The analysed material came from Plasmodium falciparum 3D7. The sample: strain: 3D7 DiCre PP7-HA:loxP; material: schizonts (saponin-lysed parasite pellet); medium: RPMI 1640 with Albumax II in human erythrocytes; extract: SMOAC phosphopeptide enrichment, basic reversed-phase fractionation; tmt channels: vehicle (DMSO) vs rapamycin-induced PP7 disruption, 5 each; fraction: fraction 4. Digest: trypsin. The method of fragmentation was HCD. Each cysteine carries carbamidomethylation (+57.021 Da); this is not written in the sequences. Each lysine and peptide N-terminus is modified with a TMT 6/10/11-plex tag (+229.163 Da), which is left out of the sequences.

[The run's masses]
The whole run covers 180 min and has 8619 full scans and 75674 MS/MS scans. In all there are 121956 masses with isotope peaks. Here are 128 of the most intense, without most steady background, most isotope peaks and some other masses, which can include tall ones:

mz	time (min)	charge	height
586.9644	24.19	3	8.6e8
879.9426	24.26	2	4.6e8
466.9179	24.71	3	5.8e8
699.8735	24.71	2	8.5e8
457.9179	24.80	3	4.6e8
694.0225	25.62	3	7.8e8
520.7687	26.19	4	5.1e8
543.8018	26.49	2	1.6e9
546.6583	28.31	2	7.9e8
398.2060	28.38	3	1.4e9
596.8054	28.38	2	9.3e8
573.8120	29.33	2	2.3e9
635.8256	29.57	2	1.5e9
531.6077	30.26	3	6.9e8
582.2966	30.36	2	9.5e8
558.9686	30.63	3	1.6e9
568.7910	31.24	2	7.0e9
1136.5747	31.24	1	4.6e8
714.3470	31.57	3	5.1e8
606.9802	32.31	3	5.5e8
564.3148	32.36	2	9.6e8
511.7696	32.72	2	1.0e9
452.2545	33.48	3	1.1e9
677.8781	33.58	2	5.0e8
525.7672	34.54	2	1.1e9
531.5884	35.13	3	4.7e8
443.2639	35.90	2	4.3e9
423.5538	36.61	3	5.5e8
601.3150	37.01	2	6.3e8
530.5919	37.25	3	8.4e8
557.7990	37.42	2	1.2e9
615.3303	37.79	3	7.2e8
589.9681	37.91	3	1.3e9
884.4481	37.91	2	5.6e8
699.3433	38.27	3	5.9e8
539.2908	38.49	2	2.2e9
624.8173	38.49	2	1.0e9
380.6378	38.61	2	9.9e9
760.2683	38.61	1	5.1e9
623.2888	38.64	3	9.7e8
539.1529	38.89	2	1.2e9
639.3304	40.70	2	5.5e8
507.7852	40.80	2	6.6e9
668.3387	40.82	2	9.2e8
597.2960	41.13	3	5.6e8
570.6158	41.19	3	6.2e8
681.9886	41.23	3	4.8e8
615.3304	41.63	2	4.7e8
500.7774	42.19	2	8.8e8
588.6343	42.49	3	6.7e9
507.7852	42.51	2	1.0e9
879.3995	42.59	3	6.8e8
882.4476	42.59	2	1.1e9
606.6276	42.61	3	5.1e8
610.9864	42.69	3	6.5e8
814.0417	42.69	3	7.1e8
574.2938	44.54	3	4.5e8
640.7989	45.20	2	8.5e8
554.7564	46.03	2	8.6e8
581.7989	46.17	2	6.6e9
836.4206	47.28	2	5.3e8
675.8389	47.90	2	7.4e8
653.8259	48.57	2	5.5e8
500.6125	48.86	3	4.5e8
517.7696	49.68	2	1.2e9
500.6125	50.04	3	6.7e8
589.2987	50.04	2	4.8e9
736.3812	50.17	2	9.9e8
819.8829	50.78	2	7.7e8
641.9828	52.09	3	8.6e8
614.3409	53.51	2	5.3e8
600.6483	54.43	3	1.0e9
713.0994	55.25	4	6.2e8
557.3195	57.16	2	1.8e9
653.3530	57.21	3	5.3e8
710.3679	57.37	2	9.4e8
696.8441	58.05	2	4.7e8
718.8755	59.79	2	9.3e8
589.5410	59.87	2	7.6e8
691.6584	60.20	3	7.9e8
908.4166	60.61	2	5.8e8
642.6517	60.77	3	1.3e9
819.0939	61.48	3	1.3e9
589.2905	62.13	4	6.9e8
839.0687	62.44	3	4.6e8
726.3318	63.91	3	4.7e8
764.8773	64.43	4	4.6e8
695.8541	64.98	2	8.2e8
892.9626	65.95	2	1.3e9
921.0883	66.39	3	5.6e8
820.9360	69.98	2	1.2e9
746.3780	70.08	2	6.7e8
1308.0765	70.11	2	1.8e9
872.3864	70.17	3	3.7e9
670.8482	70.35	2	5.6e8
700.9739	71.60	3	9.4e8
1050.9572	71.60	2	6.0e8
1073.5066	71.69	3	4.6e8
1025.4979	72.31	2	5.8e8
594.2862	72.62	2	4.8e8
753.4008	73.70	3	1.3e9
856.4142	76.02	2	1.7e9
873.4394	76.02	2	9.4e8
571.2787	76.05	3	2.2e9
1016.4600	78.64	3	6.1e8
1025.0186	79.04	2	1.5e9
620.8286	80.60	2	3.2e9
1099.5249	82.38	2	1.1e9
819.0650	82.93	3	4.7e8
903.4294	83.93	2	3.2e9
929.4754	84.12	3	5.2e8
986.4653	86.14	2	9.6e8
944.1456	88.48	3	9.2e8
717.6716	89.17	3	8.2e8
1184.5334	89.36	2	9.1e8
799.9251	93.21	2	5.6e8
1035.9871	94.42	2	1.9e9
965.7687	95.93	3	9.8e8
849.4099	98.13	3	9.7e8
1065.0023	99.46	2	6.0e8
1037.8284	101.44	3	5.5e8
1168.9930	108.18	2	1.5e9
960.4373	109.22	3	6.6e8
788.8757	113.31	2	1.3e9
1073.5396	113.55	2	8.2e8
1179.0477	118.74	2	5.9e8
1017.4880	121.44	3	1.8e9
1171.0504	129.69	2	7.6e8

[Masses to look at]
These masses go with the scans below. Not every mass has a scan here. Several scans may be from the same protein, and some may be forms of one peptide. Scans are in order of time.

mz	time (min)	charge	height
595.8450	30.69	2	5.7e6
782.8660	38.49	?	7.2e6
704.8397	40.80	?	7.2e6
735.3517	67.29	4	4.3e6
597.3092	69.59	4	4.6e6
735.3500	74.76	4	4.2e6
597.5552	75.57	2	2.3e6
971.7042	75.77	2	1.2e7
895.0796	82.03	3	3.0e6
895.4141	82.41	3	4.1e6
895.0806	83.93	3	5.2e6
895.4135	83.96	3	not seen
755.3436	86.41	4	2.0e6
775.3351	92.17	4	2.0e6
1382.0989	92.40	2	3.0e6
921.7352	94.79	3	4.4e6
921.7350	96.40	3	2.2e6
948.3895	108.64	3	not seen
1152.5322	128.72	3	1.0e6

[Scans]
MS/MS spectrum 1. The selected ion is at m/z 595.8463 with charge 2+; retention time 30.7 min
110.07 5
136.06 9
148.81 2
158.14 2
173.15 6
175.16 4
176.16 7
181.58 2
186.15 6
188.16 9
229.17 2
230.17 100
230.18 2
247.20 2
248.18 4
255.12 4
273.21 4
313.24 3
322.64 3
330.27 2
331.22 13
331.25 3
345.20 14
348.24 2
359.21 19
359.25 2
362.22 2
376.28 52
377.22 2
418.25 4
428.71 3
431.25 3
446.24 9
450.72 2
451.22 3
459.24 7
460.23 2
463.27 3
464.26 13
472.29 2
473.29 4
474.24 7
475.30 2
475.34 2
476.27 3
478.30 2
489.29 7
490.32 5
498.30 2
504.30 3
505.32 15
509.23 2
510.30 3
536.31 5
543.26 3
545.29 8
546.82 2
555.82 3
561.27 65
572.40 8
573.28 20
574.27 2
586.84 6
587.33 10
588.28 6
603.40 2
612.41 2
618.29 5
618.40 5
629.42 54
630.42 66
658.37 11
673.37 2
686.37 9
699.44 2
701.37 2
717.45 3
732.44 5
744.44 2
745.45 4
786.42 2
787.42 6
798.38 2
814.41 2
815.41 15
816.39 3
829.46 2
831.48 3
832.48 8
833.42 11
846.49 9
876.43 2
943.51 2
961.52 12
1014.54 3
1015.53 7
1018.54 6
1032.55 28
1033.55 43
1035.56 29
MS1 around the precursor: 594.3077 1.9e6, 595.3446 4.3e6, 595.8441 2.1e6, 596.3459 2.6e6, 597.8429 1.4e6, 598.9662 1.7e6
Identified fragments: none made
Candidates: no reliable match

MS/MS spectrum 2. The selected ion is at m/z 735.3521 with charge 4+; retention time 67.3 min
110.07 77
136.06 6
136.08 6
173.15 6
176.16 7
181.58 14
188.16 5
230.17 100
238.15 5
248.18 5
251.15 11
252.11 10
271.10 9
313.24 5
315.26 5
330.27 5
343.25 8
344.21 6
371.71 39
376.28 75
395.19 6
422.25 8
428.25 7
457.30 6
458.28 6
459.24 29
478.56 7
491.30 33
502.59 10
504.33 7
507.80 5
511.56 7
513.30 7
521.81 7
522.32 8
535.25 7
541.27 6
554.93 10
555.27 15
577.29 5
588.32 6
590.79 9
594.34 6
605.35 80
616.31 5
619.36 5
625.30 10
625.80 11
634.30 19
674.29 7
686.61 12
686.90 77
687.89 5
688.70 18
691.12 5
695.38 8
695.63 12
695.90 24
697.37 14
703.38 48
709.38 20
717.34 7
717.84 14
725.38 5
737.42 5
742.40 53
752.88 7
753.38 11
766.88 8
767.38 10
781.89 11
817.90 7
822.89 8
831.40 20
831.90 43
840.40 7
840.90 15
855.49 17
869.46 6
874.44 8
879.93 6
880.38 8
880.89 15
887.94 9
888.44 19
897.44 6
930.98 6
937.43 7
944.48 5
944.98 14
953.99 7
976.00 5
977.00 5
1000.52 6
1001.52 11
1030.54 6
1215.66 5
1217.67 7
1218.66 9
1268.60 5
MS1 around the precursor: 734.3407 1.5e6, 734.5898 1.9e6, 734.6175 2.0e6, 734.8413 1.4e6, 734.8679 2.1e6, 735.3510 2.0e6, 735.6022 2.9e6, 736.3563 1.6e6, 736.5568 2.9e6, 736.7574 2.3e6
Identified fragments:
| m/z | ion |
|---|---|
| 230.17 | tag ion |
| 605.35 | y3 |
| 110.07 | immonium H |
| 376.28 | y1 |
| 742.40 | y4 |
| 371.71 | y4++ |
| 491.30 | y2 |
| 459.24 | b2 |
| 855.49 | y5 |
| 880.89 | b14-H3PO4++ M+1 |
| 555.27 | b8-H3PO4++ |
| 590.79 | b9-H3PO4++ |
| 880.38 | b14-H3PO4++ |
| 674.29 | b10-H3PO4++ |
| 428.25 | y5++ |
| 344.21 | b1 |
| 588.32 | y3-NH3 |
| 725.38 | y4-NH3 |
Candidates:
1. NDSRNSS[Phospho]HAS[Phospho]PSVELLLHNDK | very low, 35%
2. NDS[Phospho]RNSSHAS[Phospho]PSVELLLHNDK | very low, 20%
3. NDSRNS[Phospho]SHAS[Phospho]PSVELLLHNDK | very low, 20%
4. NDSRNSS[Phospho]HASPS[Phospho]VELLLHNDK | very low, 10%
Localization is not certain.
From: Inner membrane complex protein 1e, putative (PF3D7_0304100, O97229)

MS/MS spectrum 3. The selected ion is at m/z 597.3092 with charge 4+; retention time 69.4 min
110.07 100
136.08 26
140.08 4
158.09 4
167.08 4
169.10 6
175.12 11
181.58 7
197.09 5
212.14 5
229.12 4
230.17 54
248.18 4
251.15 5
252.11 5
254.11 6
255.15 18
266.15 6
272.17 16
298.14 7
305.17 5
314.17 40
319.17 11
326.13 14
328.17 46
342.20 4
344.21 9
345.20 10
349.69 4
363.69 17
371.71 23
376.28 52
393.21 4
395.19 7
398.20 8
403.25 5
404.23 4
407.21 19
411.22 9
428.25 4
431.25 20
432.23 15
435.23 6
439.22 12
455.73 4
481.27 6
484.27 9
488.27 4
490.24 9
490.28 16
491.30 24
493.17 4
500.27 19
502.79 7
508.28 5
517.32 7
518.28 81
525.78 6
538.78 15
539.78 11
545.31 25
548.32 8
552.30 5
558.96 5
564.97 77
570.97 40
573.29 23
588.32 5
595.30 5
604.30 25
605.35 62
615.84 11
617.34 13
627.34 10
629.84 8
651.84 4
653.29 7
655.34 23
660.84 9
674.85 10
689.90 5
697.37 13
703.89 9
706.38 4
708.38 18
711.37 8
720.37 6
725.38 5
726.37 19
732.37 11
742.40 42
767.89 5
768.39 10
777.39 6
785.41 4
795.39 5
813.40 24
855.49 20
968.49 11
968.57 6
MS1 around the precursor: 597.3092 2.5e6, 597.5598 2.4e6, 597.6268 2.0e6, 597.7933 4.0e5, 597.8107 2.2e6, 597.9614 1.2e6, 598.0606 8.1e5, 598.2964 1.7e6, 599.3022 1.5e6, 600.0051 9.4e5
Identified fragments:
| m/z | ion |
|---|---|
| 110.07 | immonium H |
| 518.28 | b3 |
| 605.35 | y3 |
| 230.17 | tag ion |
| 376.28 | y1 |
| 328.17 | b4++ |
| 742.40 | y4 |
| 604.30 | b10-H3PO4++ |
| 491.30 | y2 |
| 813.40 | b6 |
| 371.71 | y4++ |
| 655.34 | b4 |
| 855.49 | y5 |
| 431.25 | b2 |
| 500.27 | b3-H2O |
| 726.37 | b5 |
| 407.21 | b6++ |
| 363.69 | b5++ |
| 490.28 | a3 |
| 319.17 | b4-H2O++ |
| 539.78 | b9-H3PO4++ |
| 627.34 | a4 |
| 344.21 | b1 |
| 660.84 | b11-H3PO4++ |
| 490.24 | b8-H3PO4++ |
| 398.20 | b6-H2O++ |
| 653.29 | b10++ |
| 968.57 | y6 |
| 252.11 | int. HN |
| 588.32 | y3-NH3 |
| 251.15 | int. LH |
| 689.90 | y10-H3PO4++ |
| 725.38 | y4-NH3 |
| 795.39 | b6-H2O |
| 403.25 | a2 |
| 428.25 | y5++ |
| 493.17 | int. PS[Phospho]VE |
| 229.12 | int. VE |
| 785.41 | a6 |
| 342.20 | int. VEL |
| 404.23 | y8+++ |
| 455.73 | b7++ |
Candidates:
1. NSSHASPS[Phospho]VELLLHNDK | high, 98%
From: Inner membrane complex protein 1e, putative (PF3D7_0304100, O97229)

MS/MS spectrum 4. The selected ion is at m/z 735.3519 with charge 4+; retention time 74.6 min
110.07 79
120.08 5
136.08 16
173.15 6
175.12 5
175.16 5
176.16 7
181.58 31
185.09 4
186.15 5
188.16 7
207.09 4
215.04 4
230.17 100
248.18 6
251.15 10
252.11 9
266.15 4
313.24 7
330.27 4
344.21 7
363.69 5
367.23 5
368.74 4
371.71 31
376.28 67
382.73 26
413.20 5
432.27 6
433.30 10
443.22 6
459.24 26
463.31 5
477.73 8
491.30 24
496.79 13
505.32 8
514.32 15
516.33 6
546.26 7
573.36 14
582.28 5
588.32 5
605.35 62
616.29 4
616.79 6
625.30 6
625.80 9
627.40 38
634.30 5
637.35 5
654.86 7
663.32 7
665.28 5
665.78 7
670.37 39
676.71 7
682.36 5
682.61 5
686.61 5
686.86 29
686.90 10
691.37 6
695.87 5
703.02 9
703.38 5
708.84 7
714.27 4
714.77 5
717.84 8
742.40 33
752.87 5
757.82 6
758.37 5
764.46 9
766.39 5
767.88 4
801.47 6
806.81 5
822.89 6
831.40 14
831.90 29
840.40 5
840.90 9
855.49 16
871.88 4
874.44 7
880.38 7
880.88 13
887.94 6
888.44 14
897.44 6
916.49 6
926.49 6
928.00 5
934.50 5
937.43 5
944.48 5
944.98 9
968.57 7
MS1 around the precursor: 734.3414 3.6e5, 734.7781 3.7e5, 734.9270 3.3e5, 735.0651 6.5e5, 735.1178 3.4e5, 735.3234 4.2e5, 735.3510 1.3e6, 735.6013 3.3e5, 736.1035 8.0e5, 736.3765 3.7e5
Identified fragments:
| m/z | ion |
|---|---|
| 230.17 | tag ion |
| 110.07 | immonium H |
| 376.28 | y1 |
| 605.35 | y3 |
| 742.40 | y4 |
| 371.71 | y4++ |
| 459.24 | b2 |
| 491.30 | y2 |
| 855.49 | y5 |
| 880.88 | b14-H3PO4++ M+1 |
| 880.38 | b14-H3PO4++ |
| 344.21 | b1 |
| 968.57 | y6 |
| 443.22 | b6-H3PO4++ |
| 588.32 | y3-NH3 |
| 634.30 | b10-H3PO4++ |
Candidates:
1. NDSRNS[Phospho]SHASPS[Phospho]VELLLHNDK | very low, 25%
2. NDSRNSSHAS[Phospho]PS[Phospho]VELLLHNDK | very low, 20%
3. NDSRNS[Phospho]SHAS[Phospho]PSVELLLHNDK | very low, 15%
4. NDSRNS[Phospho]S[Phospho]HASPSVELLLHNDK | very low, 10%
Localization is not certain.
From: Inner membrane complex protein 1e, putative (PF3D7_0304100, O97229), if the peptide is right

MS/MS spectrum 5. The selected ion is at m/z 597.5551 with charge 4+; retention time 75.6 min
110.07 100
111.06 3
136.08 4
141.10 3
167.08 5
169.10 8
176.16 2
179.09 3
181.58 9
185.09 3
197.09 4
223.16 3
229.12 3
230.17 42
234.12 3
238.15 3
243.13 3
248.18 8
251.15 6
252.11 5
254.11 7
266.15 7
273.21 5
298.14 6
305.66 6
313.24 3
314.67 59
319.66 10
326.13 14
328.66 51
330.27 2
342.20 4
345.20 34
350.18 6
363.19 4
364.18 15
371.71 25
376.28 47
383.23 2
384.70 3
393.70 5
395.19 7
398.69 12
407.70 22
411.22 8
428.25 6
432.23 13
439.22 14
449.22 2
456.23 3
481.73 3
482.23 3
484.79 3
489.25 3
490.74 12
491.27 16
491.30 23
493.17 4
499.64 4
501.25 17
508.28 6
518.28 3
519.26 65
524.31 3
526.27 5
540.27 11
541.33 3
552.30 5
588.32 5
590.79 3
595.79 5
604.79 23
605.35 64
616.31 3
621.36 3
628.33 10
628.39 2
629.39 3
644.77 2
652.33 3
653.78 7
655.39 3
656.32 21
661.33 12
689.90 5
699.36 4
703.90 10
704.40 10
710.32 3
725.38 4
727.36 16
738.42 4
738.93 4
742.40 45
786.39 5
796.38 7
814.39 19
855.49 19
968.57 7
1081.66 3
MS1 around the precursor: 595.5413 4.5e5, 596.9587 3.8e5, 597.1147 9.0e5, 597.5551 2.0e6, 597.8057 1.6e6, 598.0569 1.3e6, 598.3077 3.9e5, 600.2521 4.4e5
Against scan 3, the neutral mass is about 0.98 Da heavier. The peaks in common include scan 3's y1, y2, y3, y4, y4++, y5, y5++ and y6. Shifted by that mass, divided by the ion's charge: that scan's b1 to 345.20, b2 to 432.23, b3 to 519.26, b4 to 656.32, b4++ to 328.66.
Identified fragments:
| m/z | ion |
|---|---|
| 110.07 | immonium H |
| 519.26 | b3 |
| 605.35 | y3 |
| 328.66 | b4++ |
| 376.28 | y1 |
| 742.40 | y4 |
| 230.17 | tag ion |
| 345.20 | b1 |
| 371.71 | y4++ |
| 491.30 | y2 |
| 604.79 | b10-H3PO4++ |
| 656.32 | b4 |
| 855.49 | y5 |
| 501.25 | b3-H2O |
| 491.27 | a3 |
| 727.36 | b5 |
| 364.18 | b5++ |
| 432.23 | b2 |
| 398.69 | b6-H3PO4++ |
| 661.33 | b11-H3PO4++ |
| 490.74 | b8-H3PO4++ |
| 540.27 | b9-H3PO4++ |
| 319.66 | b4-H2O++ |
| 628.33 | a4 |
| 796.38 | b6-H3PO4 |
| 968.57 | y6 |
| 653.78 | b10++ |
| 428.25 | y5++ |
| 251.15 | int. LH |
| 167.08 | int. PS-H2O |
| 689.90 | y10-H2O++ |
| 588.32 | y3-NH3 |
| 252.11 | int. HN |
| 699.36 | a5 |
| 738.93 | y11-H2O++ M+1 |
| 738.42 | y11-H2O++ |
| 363.19 | y4-NH3++ |
| 342.20 | int. VEL |
| 725.38 | y4-NH3 |
| 229.12 | int. VE |
| 541.33 | y7++ |
| 243.13 | int. EL |
| 185.09 | int. PS |
| 655.39 | y9++ |
| 1081.66 | y7 |
| 484.79 | y6++ |
| 223.16 | int. LH-CO |
| 710.32 | b11++ |
| 644.77 | b10-H2O++ |
Candidates:
1. N[Deamidated]SSHAS[Phospho]PSVELLLHNDK | fairly high, 85%
From: Inner membrane complex protein 1e, putative (PF3D7_0304100, O97229)

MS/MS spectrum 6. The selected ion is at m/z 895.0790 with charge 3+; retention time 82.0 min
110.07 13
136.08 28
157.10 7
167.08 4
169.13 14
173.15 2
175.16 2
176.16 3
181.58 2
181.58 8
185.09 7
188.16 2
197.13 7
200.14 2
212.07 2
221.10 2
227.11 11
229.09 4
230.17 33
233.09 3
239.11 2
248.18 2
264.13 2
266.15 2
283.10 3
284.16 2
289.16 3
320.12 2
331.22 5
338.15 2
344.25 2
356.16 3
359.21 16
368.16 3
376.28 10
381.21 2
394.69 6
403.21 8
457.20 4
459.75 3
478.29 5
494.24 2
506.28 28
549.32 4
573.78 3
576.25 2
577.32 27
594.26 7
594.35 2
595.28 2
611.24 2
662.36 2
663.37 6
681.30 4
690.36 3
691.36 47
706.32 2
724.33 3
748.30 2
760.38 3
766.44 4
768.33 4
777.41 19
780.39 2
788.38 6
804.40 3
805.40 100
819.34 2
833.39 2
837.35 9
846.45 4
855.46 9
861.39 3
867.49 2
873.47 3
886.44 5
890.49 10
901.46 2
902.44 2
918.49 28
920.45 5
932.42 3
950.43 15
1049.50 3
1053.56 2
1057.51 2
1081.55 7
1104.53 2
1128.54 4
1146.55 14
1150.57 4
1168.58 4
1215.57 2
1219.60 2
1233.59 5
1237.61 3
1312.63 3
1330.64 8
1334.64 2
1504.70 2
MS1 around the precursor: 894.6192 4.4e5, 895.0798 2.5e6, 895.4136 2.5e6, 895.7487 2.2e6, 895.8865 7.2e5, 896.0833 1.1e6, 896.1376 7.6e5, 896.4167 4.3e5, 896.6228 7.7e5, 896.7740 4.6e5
Identified fragments:
| m/z | ion |
|---|---|
| 805.40 | b5 |
| 691.36 | b4 |
| 230.17 | tag ion |
| 506.28 | b2 |
| 918.49 | b6 |
| 136.08 | immonium Y |
| 577.32 | b3 |
| 777.41 | a5 |
| 359.21 | b1 |
| 950.43 | y9-H3PO4 |
| 1146.55 | y11-H3PO4 |
| 169.13 | int. PV-CO |
| 110.07 | immonium H |
| 227.11 | y2 |
| 890.49 | a6 |
| 837.35 | y8-H3PO4 |
| 1330.64 | y13-H3PO4 |
| 185.09 | int. SP |
| 594.26 | y5 |
| 1081.55 | b7 |
| 157.10 | int. SP-CO |
| 197.13 | int. PV |
| 788.38 | b5-NH3 |
| 663.37 | a4 |
| 331.22 | a1 |
| 1233.59 | y12-H3PO4 |
| 478.29 | a2 |
| 1168.58 | b8 |
| 167.08 | int. SP-H2O |
| 549.32 | a3 |
| 1150.57 | b8-H2O |
| 457.20 | y4 |
| 229.09 | int. NN |
| 681.30 | y6 |
| 768.33 | y7 |
| 1049.50 | y10-H3PO4 |
| 1237.61 | b9-H2O |
| 573.78 | y11-H3PO4++ |
| 368.16 | int. HTE |
| 356.16 | y3 |
| 1053.56 | a7 |
| 1504.70 | y15-H3PO4 |
| 221.10 | int. HT-H2O |
| 901.46 | b6-NH3 |
| 381.21 | int. PSPV |
| 266.15 | int. SPV-H2O |
| 338.15 | y3-H2O |
| 284.16 | int. SPV |
| 576.25 | y5-H2O |
| 239.11 | int. HT |
Candidates:
1. EFANNIYSSPSPVLS[Phospho]SSHTEHA | fairly high, 95%
From: Inner membrane complex protein 1e, putative (PF3D7_0304100, O97229)

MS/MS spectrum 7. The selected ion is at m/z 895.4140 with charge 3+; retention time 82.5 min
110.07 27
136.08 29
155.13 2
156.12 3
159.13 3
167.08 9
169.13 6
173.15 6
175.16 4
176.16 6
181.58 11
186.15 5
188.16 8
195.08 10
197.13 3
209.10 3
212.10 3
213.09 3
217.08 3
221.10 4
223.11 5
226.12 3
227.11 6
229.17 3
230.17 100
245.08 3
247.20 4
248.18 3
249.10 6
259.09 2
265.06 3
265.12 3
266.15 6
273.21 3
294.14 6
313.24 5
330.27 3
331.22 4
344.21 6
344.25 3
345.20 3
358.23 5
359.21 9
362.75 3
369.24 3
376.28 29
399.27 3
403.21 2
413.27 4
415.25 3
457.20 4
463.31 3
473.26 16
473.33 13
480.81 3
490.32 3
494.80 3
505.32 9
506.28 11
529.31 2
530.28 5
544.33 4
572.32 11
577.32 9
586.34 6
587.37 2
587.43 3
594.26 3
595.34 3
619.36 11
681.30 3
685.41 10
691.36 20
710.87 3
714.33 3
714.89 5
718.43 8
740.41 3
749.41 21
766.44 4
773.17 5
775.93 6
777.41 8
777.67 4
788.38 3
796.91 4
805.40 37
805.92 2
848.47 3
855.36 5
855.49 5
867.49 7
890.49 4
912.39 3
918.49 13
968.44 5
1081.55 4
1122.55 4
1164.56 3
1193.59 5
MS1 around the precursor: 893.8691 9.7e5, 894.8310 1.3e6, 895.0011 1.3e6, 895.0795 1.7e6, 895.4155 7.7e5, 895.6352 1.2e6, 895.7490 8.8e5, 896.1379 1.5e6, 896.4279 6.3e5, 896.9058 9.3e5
Identified fragments:
| m/z | ion |
|---|---|
| 230.17 | tag ion |
| 805.40 | b5 |
| 136.08 | immonium Y |
| 110.07 | immonium H |
| 691.36 | b4 |
| 918.49 | b6 |
| 506.28 | b2 |
| 359.21 | b1 |
| 577.32 | b3 |
| 777.41 | a5 |
| 227.11 | y2 |
| 855.36 | y8 |
| 968.44 | y9 |
| 890.49 | a6 |
| 1081.55 | b7 |
| 457.20 | y4 |
| 331.22 | a1 |
| 1164.56 | y11 |
| 594.26 | y5 |
| 681.30 | y6 |
| 209.10 | y2-H2O |
| 788.38 | b5-NH3 |
Candidates:
1. EFANNIYSSPS[Phospho]PVLSSSHTEHA isolated at M+1 | low, 40%
2. EFANNIYSS[Phospho]PSPVLSSSHTEHA isolated at M+1 | low, 40%
3. EFANNIYS[Phospho]SPSPVLSSSHTEHA isolated at M+1 | very low, 15%
Localization is not certain.
From: Inner membrane complex protein 1e, putative (PF3D7_0304100, O97229)

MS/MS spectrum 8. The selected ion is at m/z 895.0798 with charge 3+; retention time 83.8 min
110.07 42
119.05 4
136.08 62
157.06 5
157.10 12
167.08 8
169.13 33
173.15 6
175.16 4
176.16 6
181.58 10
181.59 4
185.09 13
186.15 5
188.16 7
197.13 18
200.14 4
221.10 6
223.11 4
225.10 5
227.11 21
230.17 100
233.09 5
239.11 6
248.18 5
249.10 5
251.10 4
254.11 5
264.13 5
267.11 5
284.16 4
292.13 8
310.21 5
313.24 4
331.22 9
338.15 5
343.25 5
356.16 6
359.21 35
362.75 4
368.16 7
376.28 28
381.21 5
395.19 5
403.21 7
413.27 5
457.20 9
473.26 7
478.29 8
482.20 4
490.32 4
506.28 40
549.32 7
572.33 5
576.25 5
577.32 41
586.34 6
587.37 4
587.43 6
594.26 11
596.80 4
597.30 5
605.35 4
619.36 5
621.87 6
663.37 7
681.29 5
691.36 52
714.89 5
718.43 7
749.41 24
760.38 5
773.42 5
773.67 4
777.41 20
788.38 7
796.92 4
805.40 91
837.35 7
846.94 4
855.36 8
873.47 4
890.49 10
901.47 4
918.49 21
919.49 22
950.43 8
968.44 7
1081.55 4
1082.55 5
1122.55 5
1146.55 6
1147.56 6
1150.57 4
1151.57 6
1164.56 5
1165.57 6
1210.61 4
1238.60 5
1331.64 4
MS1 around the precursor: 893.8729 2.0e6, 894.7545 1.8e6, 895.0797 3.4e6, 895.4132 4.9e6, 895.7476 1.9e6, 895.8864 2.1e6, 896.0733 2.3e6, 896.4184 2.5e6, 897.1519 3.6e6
The same precursor as scan 6, but 2 min later. A modification may sit on another residue here, which would move the fragments between the two sites. The peaks in common include scan 6's b5, b6, b7, y2, y3, y4, y5 and y6.
Identified fragments:
| m/z | ion |
|---|---|
| 230.17 | tag ion |
| 805.40 | b5 |
| 136.08 | immonium Y |
| 691.36 | b4 |
| 110.07 | immonium H |
| 577.32 | b3 |
| 506.28 | b2 |
| 359.21 | b1 |
| 169.13 | int. PV-CO |
| 919.49 | b6 M+1 |
| 227.11 | y2 |
| 918.49 | b6 |
| 777.41 | a5 |
| 197.13 | int. PV |
| 185.09 | int. SP |
| 157.10 | int. SP-CO |
| 594.26 | y5 |
| 890.49 | a6 |
| 457.20 | y4 |
| 331.22 | a1 |
| 167.08 | int. SP-H2O |
| 478.29 | a2 |
| 855.36 | y8 |
| 950.43 | y9-H2O |
| 663.37 | a4 |
| 368.16 | int. HTE |
| 549.32 | a3 |
| 968.44 | y9 |
| 788.38 | b5-NH3 |
| 837.35 | y8-H2O |
| 1147.56 | y11-H2O M+1 |
| 356.16 | y3 |
| 1151.57 | b8-H2O M+1 |
| 1165.57 | y11 M+1 |
| 1146.55 | y11-H2O |
| 221.10 | int. HT-H2O |
| 239.11 | int. HT |
| 225.10 | int. SH |
| 681.29 | y6 |
| 249.10 | int. EH-H2O |
| 1164.56 | y11 |
| 338.15 | y3-H2O |
| 310.21 | int. PVL |
| 233.09 | int. YS-H2O |
| 267.11 | int. EH |
| 576.25 | y5-H2O |
| 1082.55 | b7 M+1 |
| 1150.57 | b8-H2O |
| 223.11 | int. YS-CO |
| 901.47 | b6-NH3 |
| 251.10 | int. YS |
| 1081.55 | b7 |
Candidates:
1. EFANNIYSSPS[Phospho]PVLSSSHTEHA | low, 60%
2. EFANNIYSS[Phospho]PSPVLSSSHTEHA | very low, 25%
3. EFANNIYS[Phospho]SPSPVLSSSHTEHA | very low, 15%
Localization is not certain.
From: Inner membrane complex protein 1e, putative (PF3D7_0304100, O97229)

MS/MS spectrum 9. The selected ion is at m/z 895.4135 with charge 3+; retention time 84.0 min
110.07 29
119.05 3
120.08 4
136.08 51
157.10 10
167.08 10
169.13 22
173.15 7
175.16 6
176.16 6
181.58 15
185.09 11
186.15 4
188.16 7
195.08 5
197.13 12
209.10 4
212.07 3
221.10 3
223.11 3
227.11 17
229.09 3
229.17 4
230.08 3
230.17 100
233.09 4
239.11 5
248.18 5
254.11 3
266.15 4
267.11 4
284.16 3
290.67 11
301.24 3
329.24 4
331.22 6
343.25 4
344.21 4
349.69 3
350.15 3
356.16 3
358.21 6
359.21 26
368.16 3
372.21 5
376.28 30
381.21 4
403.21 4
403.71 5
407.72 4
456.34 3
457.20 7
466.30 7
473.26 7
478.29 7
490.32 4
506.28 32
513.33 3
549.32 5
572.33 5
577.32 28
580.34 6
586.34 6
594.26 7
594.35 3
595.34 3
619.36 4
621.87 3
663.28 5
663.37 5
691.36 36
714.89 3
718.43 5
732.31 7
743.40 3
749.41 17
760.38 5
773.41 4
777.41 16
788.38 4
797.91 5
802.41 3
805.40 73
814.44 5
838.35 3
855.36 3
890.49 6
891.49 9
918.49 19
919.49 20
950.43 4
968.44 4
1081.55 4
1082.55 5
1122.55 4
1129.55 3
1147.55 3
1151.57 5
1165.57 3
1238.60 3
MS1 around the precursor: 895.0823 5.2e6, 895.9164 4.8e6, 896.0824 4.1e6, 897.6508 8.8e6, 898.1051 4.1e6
Identified fragments:
| m/z | ion |
|---|---|
| 230.17 | tag ion |
| 805.40 | b5 |
| 136.08 | immonium Y |
| 691.36 | b4 |
| 506.28 | b2 |
| 110.07 | immonium H |
| 577.32 | b3 |
| 359.21 | b1 |
| 169.13 | int. PV-CO |
| 919.49 | b6 M+1 |
| 918.49 | b6 |
| 227.11 | y2 |
| 777.41 | a5 |
| 197.13 | int. PV |
| 185.09 | int. SP |
| 167.08 | int. SP-H2O |
| 157.10 | int. SP-CO |
| 891.49 | a6 M+1 |
| 594.26 | y5 |
| 478.29 | a2 |
| 457.20 | y4 |
| 331.22 | a1 |
| 890.49 | a6 |
| 663.28 | y6-H2O |
| 1151.57 | b8-NH3 |
| 1082.55 | b7 M+1 |
| 239.11 | int. HT |
| 549.32 | a3 |
| 663.37 | a4 |
| 209.10 | y2-H2O |
| 1081.55 | b7 |
| 788.38 | b5-NH3 |
| 968.44 | y9 |
| 950.43 | y9-H2O |
| 120.08 | immonium F |
| 267.11 | int. EH |
| 356.16 | y3 |
| 855.36 | y8 |
| 350.15 | int. HTE-H2O |
| 368.16 | int. HTE |
| 221.10 | int. HT-H2O |
| 229.09 | int. NN |
Candidates:
1. EFANNIYSSPS[Phospho]PVLSSSHTEHA isolated at M+1 | low, 50%
2. EFANNIYSS[Phospho]PSPVLSSSHTEHA isolated at M+1 | very low, 35%
3. EFANNIYS[Phospho]SPSPVLSSSHTEHA isolated at M+1 | very low, 10%
Localization is not certain.
From: Inner membrane complex protein 1e, putative (PF3D7_0304100, O97229)

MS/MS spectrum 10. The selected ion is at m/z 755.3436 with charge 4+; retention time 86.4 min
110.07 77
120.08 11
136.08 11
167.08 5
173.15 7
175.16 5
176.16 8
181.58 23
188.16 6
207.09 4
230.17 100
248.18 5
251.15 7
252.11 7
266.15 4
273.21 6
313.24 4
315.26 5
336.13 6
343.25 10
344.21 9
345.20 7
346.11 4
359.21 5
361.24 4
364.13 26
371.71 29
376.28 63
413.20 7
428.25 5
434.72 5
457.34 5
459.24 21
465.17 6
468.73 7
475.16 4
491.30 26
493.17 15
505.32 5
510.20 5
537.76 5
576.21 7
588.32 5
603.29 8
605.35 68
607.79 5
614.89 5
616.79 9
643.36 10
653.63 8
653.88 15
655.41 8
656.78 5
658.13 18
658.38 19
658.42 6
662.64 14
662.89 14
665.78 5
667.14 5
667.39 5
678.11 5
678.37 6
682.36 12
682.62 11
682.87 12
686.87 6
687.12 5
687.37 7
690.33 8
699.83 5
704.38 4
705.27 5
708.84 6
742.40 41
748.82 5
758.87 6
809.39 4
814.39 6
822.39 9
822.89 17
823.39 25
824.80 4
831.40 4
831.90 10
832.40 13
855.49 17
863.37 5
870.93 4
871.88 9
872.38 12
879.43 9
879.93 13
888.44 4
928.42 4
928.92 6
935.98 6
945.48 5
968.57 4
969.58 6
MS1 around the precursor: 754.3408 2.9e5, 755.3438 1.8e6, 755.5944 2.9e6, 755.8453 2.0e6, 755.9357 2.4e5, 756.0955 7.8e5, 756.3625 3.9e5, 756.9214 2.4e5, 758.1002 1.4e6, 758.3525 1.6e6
Identified fragments:
| m/z | ion |
|---|---|
| 230.17 | tag ion |
| 110.07 | immonium H |
| 605.35 | y3 |
| 376.28 | y1 |
| 742.40 | y4 |
| 371.71 | y4++ |
| 491.30 | y2 |
| 459.24 | b2 |
| 855.49 | y5 |
| 344.21 | b1 |
| 413.20 | int. PSVE |
| 428.25 | y5++ |
| 588.32 | y3-NH3 |
| 968.57 | y6 |
Candidates:
1. NDSRNS[Phospho]S[Phospho]HAS[Phospho]PSVELLLHNDK | very low, 15%
2. NDS[Phospho]RNSS[Phospho]HAS[Phospho]PSVELLLHNDK | very low, 15%
3. NDS[Phospho]RNS[Phospho]SHAS[Phospho]PSVELLLHNDK | very low, 15%
4. NDS[Phospho]RNS[Phospho]S[Phospho]HASPSVELLLHNDK | very low, 10%
Localization is not certain.
From: Inner membrane complex protein 1e, putative (PF3D7_0304100, O97229), if the peptide is right

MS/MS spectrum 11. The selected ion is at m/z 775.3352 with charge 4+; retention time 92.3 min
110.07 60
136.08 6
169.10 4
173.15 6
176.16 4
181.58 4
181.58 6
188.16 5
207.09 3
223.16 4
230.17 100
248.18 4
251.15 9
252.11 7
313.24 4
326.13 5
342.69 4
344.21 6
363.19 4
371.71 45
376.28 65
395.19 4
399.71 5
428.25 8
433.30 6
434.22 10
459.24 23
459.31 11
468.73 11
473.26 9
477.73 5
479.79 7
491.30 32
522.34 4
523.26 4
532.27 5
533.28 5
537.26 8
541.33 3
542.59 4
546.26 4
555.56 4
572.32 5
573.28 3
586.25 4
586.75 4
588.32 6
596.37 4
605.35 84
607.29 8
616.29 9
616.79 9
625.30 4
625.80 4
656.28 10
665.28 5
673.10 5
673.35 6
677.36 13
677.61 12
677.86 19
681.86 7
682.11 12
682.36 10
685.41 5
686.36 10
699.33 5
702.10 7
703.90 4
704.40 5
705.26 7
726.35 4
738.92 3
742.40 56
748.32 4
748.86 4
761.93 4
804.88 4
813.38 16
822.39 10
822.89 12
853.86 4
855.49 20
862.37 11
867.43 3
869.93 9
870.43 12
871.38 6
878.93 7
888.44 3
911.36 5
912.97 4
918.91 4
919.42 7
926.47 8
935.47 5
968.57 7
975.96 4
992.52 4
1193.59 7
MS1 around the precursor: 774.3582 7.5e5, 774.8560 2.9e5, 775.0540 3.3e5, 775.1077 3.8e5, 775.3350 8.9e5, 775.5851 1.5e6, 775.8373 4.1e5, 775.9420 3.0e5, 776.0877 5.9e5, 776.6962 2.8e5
Relative to scan 3, the neutral mass is about 712.10 Da heavier. The peaks in common include that scan's y1, y2, y3, y4, y4++, y5, y5++ and y6.
Identified fragments:
| m/z | ion |
|---|---|
| 230.17 | tag ion |
| 605.35 | y3 |
| 376.28 | y1 |
| 110.07 | immonium H |
| 742.40 | y4 |
| 371.71 | y4++ |
| 491.30 | y2 |
| 459.24 | b2 |
| 855.49 | y5 |
| 251.15 | int. LH |
| 926.47 | y14-NH3++ |
| 428.25 | y5++ |
| 252.11 | int. HN |
| 968.57 | y6 |
| 344.21 | b1 |
| 588.32 | y3-NH3 |
| 399.71 | b5-H3PO4++ |
| 363.19 | y4-NH3++ |
| 223.16 | int. LH-CO |
| 342.69 | b4-H3PO4++ |
| 541.33 | y7++ |
Candidates:
1. NDS[Phospho]RNS[Phospho]S[Phospho]HAS[Phospho]PSVELLLHNDK | low, 50%
2. NDS[Phospho]RNSS[Phospho]HAS[Phospho]PS[Phospho]VELLLHNDK | very low, 20%
3. NDS[Phospho]RNS[Phospho]SHAS[Phospho]PS[Phospho]VELLLHNDK | very low, 10%
4. NDS[Phospho]RNS[Phospho]S[Phospho]HASPS[Phospho]VELLLHNDK | very low, 10%
Localization is not certain.
From: Inner membrane complex protein 1e, putative (PF3D7_0304100, O97229)

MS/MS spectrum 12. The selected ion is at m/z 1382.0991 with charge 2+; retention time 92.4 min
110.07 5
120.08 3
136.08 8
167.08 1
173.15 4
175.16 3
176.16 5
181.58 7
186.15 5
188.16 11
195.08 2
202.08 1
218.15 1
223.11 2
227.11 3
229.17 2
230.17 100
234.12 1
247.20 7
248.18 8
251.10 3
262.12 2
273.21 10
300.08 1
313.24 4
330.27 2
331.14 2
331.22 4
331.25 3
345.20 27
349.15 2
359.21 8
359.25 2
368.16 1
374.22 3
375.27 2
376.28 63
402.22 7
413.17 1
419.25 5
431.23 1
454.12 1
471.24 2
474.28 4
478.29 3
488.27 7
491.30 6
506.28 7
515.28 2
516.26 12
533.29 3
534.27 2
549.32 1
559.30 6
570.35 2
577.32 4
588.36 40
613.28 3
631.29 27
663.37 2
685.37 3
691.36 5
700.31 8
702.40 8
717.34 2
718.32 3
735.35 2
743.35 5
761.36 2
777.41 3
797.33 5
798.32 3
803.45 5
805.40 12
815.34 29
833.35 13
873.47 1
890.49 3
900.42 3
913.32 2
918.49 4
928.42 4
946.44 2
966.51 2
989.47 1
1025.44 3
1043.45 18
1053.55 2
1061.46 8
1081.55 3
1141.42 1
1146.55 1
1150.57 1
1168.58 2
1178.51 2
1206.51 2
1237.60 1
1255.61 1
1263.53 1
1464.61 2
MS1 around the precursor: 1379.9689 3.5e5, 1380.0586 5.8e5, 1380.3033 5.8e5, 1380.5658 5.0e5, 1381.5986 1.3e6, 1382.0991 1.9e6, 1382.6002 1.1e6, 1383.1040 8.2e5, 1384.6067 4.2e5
Identified fragments:
| m/z | ion |
|---|---|
| 230.17 | tag ion |
| 805.40 | b5 |
| 136.08 | immonium Y |
| 359.21 | b1 |
| 488.27 | b2-H2O |
| 506.28 | b2 |
| 559.30 | b3-H2O |
| 110.07 | immonium H |
| 691.36 | b4 |
| 918.49 | b6 |
| 331.22 | a1 |
| 577.32 | b3 |
| 777.41 | a5 |
| 1081.55 | b7 |
| 227.11 | y2 |
| 798.32 | y14++ |
| 120.08 | immonium F |
| 478.29 | a2 |
| 890.49 | a6 |
| 663.37 | a4 |
| 1168.58 | b8 |
| 1150.57 | b8-H2O |
| 1237.60 | b9-H2O |
| 549.32 | a3 |
| 1146.55 | y11-H3PO4 |
| 1255.61 | b9 |
Candidates:
1. EFANNIYSSPS[Phospho]PVLSS[Phospho]SHTEHA | very low, 25%
2. EFANNIYSSPS[Phospho]PVLS[Phospho]SSHTEHA | very low, 20%
3. EFANNIYSSPS[Phospho]PVLSSS[Phospho]HTEHA | very low, 20%
4. EFANNIYSSPS[Phospho]PVLSSSHT[Phospho]EHA | very low, 15%
Localization is not certain.
From: Inner membrane complex protein 1e, putative (PF3D7_0304100, O97229), if the peptide is right

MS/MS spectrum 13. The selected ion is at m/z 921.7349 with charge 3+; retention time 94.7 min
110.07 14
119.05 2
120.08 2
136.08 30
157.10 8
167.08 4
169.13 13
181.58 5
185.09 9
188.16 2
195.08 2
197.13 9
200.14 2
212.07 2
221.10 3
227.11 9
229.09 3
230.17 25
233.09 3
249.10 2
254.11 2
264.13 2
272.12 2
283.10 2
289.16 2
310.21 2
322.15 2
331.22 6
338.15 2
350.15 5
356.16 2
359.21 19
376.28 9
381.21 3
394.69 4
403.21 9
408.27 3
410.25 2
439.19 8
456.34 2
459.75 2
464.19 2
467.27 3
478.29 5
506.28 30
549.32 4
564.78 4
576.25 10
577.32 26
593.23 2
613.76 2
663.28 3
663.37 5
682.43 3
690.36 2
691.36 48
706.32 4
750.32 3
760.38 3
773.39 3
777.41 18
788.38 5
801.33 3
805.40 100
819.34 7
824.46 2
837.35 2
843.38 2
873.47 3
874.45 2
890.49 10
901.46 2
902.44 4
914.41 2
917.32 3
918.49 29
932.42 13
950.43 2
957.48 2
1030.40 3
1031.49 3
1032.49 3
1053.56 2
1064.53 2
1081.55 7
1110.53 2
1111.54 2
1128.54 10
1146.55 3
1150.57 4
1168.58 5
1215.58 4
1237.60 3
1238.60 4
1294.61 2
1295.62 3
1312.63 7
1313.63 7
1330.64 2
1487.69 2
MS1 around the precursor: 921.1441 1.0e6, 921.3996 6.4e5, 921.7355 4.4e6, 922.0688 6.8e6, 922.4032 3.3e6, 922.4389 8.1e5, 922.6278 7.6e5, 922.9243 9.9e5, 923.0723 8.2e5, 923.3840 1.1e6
Relative to scan 6, this peptide measures about 79.97 Da heavier. The peaks in common include that scan's b3, b4, b5, b6, b7, b8, y2 and y3.
Identified fragments:
| m/z | ion |
|---|---|
| 805.40 | b5 |
| 691.36 | b4 |
| 506.28 | b2 |
| 136.08 | immonium Y |
| 918.49 | b6 |
| 577.32 | b3 |
| 230.17 | tag ion |
| 359.21 | b1 |
| 777.41 | a5 |
| 110.07 | immonium H |
| 169.13 | int. PV-CO |
| 890.49 | a6 |
| 576.25 | y5-H3PO4 |
| 227.11 | y2 |
| 197.13 | int. PV |
| 185.09 | int. PS |
| 157.10 | int. PS-CO |
| 439.19 | y4-H3PO4 |
| 1081.55 | b7 |
| 331.22 | a1 |
| 788.38 | b5-NH3 |
| 663.37 | a4 |
| 478.29 | a2 |
| 1168.58 | b8 |
| 167.08 | int. PS-H2O |
| 549.32 | a3 |
| 1238.60 | b9-H3PO4 M+1 |
| 1150.57 | b8-H2O |
| 750.32 | y7-H3PO4 |
| 229.09 | int. NN |
| 1237.60 | b9-H3PO4 |
| 663.28 | y6-H3PO4 |
| 917.32 | y8-H2O |
| 1030.40 | y9-H2O |
| 1146.55 | y11-H3PO4 |
| 381.21 | int. PSPV |
| 356.16 | y3 |
| 338.15 | y3-H2O |
| 120.08 | immonium F |
| 901.46 | b6-NH3 |
| 310.21 | int. PVL |
| 1330.64 | y13-H3PO4 |
| 613.76 | y11-H2O++ |
| 837.35 | y8-H3PO4 |
| 950.43 | y9-H3PO4 |
| 1053.56 | a7 |
| 1064.53 | b7-NH3 |
Candidates:
1. EFANNIYSS[Phospho]PSPVLSSSHT[Phospho]EHA | medium, 75%
2. EFANNIYSS[Phospho]PSPVLSSS[Phospho]HTEHA | very low, 10%
3. EFANNIYSSPS[Phospho]PVLSSSHT[Phospho]EHA | very low, 5%
Localization is not certain.
From: Inner membrane complex protein 1e, putative (PF3D7_0304100, O97229)

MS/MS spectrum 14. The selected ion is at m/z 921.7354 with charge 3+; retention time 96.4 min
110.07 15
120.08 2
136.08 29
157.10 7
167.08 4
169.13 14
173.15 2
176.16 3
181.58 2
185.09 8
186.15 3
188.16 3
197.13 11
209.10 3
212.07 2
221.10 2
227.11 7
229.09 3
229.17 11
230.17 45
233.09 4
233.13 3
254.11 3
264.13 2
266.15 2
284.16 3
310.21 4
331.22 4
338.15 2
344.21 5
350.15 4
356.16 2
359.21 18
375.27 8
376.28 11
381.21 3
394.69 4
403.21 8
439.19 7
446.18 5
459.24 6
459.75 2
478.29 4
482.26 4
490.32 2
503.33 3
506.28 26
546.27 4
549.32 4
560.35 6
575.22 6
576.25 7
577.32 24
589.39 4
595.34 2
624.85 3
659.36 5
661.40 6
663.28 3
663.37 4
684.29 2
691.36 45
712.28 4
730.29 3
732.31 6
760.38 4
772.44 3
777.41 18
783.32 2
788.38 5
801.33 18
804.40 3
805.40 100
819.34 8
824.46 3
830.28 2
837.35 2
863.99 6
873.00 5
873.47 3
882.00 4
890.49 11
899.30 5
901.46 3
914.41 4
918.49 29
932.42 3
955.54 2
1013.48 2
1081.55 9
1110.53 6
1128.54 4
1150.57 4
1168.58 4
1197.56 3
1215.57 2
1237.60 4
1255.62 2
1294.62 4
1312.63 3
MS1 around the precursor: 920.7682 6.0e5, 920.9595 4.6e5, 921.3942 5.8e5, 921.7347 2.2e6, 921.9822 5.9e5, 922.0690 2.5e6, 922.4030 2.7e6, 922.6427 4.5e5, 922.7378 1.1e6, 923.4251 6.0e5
Compared with scan 6, this peptide measures about 79.97 Da heavier. Shared peaks include that scan's b3, b4, b5, b6, b7, b8, y2 and y3.
Identified fragments:
| m/z | ion |
|---|---|
| 805.40 | b5 |
| 230.17 | tag ion |
| 691.36 | b4 |
| 918.49 | b6 |
| 136.08 | immonium Y |
| 506.28 | b2 |
| 577.32 | b3 |
| 777.41 | a5 |
| 359.21 | b1 |
| 110.07 | immonium H |
| 169.13 | int. PV-CO |
| 197.13 | int. PV |
| 890.49 | a6 |
| 1081.55 | b7 |
| 185.09 | int. SP |
| 439.19 | y4-H3PO4 |
| 227.11 | y2 |
| 157.10 | int. SP-CO |
| 576.25 | y5-H3PO4 |
| 788.38 | b5-NH3 |
| 1168.58 | b8 |
| 663.37 | a4 |
| 331.22 | a1 |
| 478.29 | a2 |
| 1150.57 | b8-H2O |
| 167.08 | int. SP-H2O |
| 1237.60 | b9-H2O |
| 310.21 | int. PVL |
| 549.32 | a3 |
| 663.28 | y6-H3PO4 |
| 229.09 | int. NN |
| 901.46 | b6-NH3 |
| 209.10 | y2-H2O |
| 830.28 | y7-H2O |
| 1255.62 | b9 |
| 837.35 | y8-H3PO4 |
| 356.16 | y3 |
| 120.08 | immonium F |
| 338.15 | y3-H2O |
Candidates:
1. EFANNIYSSPS[Phospho]PVLSSSHT[Phospho]EHA | low, 55%
2. EFANNIYSSPSPVLSS[Phospho]SHT[Phospho]EHA | very low, 20%
3. EFANNIYSSPSPVLS[Phospho]SSHT[Phospho]EHA | very low, 5%
4. EFANNIYSSPS[Phospho]PVLSSS[Phospho]HTEHA | very low, 5%
Localization is not certain.
From: Inner membrane complex protein 1e, putative (PF3D7_0304100, O97229)

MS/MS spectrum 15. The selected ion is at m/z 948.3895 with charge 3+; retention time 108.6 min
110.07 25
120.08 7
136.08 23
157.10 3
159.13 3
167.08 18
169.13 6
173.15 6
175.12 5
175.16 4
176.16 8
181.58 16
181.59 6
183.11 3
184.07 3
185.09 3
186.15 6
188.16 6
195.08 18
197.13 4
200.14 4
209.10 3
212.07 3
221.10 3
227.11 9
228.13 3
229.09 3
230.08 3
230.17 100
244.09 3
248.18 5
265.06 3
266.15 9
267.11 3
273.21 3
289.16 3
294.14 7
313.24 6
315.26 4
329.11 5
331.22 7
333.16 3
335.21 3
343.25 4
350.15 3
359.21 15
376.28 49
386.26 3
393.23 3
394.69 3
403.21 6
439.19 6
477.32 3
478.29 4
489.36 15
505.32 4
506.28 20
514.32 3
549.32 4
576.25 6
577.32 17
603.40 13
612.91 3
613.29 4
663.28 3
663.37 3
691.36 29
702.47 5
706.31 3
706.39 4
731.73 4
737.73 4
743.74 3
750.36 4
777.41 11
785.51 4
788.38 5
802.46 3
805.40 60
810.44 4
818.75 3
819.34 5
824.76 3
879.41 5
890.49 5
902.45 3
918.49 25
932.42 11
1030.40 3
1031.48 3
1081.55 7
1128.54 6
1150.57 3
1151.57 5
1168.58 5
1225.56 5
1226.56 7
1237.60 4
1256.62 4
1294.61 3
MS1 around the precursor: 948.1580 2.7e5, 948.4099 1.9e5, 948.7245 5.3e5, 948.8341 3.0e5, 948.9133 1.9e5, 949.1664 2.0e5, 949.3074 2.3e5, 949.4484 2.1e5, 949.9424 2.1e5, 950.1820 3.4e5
Identified fragments:
| m/z | ion |
|---|---|
| 230.17 | tag ion |
| 805.40 | b5 |
| 691.36 | b4 |
| 110.07 | immonium H |
| 918.49 | b6 |
| 136.08 | immonium Y |
| 506.28 | b2 |
| 577.32 | b3 |
| 359.21 | b1 |
| 777.41 | a5 |
| 227.11 | y2 |
| 1081.55 | b7 |
| 120.08 | immonium F |
| 331.22 | a1 |
| 439.19 | y4-H3PO4 |
| 576.25 | y5-H3PO4 |
| 890.49 | a6 |
| 1168.58 | b8 |
| 788.38 | b5-NH3 |
| 1237.60 | b9-H3PO4 |
| 549.32 | a3 |
| 478.29 | a2 |
| 663.37 | a4 |
| 1030.40 | y9-H3PO4 |
| 209.10 | y2-H2O |
| 333.16 | int. FAN |
| 663.28 | y6-H3PO4 |
| 1150.57 | b8-H2O |
Candidates:
1. EFANNIYSS[Phospho]PSPVLSS[Phospho]SHT[Phospho]EHA | very low, 20%
2. EFANNIYSSPS[Phospho]PVLSS[Phospho]SHT[Phospho]EHA | very low, 20%
3. EFANNIYSS[Phospho]PSPVLS[Phospho]SSHT[Phospho]EHA | very low, 20%
4. EFANNIYSSPS[Phospho]PVLS[Phospho]SSHT[Phospho]EHA | very low, 15%
Localization is not certain.
From: Inner membrane complex protein 1e, putative (PF3D7_0304100, O97229), if the peptide is right

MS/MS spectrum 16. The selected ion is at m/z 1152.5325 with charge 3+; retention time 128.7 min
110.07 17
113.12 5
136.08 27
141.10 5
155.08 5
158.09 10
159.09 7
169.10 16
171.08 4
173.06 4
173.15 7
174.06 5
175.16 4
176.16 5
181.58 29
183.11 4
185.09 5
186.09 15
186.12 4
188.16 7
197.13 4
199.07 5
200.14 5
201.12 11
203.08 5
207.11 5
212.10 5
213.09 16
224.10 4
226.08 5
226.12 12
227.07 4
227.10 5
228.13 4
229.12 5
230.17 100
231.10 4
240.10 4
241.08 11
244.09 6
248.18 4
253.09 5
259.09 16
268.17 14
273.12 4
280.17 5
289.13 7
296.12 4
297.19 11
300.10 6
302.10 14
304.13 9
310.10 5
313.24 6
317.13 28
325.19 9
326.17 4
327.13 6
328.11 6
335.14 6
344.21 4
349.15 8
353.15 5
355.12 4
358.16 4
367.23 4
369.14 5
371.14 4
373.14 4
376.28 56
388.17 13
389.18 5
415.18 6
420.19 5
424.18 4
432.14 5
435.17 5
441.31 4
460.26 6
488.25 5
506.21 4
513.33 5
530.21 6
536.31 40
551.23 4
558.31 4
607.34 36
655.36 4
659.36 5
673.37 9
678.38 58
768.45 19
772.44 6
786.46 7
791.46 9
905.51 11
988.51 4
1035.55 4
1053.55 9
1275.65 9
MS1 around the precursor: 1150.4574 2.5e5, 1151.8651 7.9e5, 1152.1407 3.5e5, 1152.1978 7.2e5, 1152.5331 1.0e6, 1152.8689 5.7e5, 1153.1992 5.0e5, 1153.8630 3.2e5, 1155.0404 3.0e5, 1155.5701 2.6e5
Identified fragments: none made
Candidates: not identified

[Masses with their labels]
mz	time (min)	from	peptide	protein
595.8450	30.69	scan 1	unassigned	-
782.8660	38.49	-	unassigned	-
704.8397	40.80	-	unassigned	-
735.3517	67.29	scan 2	NDSRNSS[Phospho]HAS[Phospho]PSVELLLHNDK (site uncertain)	Inner membrane complex protein 1e, putative (O97229)
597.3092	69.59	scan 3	NSSHASPS[Phospho]VELLLHNDK	Inner membrane complex protein 1e, putative (O97229)
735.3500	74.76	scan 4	NDSRNS[Phospho]SHASPS[Phospho]VELLLHNDK (only a guess)	Inner membrane complex protein 1e, putative (O97229), if the peptide is right
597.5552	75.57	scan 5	N[Deamidated]SSHAS[Phospho]PSVELLLHNDK	Inner membrane complex protein 1e, putative (O97229)
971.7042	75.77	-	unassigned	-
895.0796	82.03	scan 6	EFANNIYSSPSPVLS[Phospho]SSHTEHA	Inner membrane complex protein 1e, putative (O97229)
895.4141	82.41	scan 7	EFANNIYSSPS[Phospho]PVLSSSHTEHA isolated at M+1 (site uncertain)	Inner membrane complex protein 1e, putative (O97229)
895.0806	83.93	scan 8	EFANNIYSSPS[Phospho]PVLSSSHTEHA (site uncertain)	Inner membrane complex protein 1e, putative (O97229)
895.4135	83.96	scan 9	EFANNIYSSPS[Phospho]PVLSSSHTEHA isolated at M+1 (site uncertain)	Inner membrane complex protein 1e, putative (O97229)
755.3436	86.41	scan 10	NDSRNS[Phospho]S[Phospho]HAS[Phospho]PSVELLLHNDK (only a guess)	Inner membrane complex protein 1e, putative (O97229), if the peptide is right
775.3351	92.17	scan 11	NDS[Phospho]RNS[Phospho]S[Phospho]HAS[Phospho]PSVELLLHNDK (site uncertain)	Inner membrane complex protein 1e, putative (O97229)
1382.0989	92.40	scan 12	EFANNIYSSPS[Phospho]PVLSS[Phospho]SHTEHA (only a guess)	Inner membrane complex protein 1e, putative (O97229), if the peptide is right
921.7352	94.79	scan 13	EFANNIYSS[Phospho]PSPVLSSSHT[Phospho]EHA (site uncertain)	Inner membrane complex protein 1e, putative (O97229)
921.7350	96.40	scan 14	EFANNIYSSPS[Phospho]PVLSSSHT[Phospho]EHA (site uncertain)	Inner membrane complex protein 1e, putative (O97229)
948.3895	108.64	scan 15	EFANNIYSS[Phospho]PSPVLSS[Phospho]SHT[Phospho]EHA (only a guess)	Inner membrane complex protein 1e, putative (O97229), if the peptide is right
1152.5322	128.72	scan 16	unassigned	-

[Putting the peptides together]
- Scans 2, 3, 5, 6, 7, 8, 9, 11, 13 and 14: 3 peptides of Inner membrane complex protein 1e, putative (PF3D7_0304100, O97229). These scans cover residues 381-401 and 504-525 of its 525 residues. Scans 4, 10, 12 and 15 may belong here too.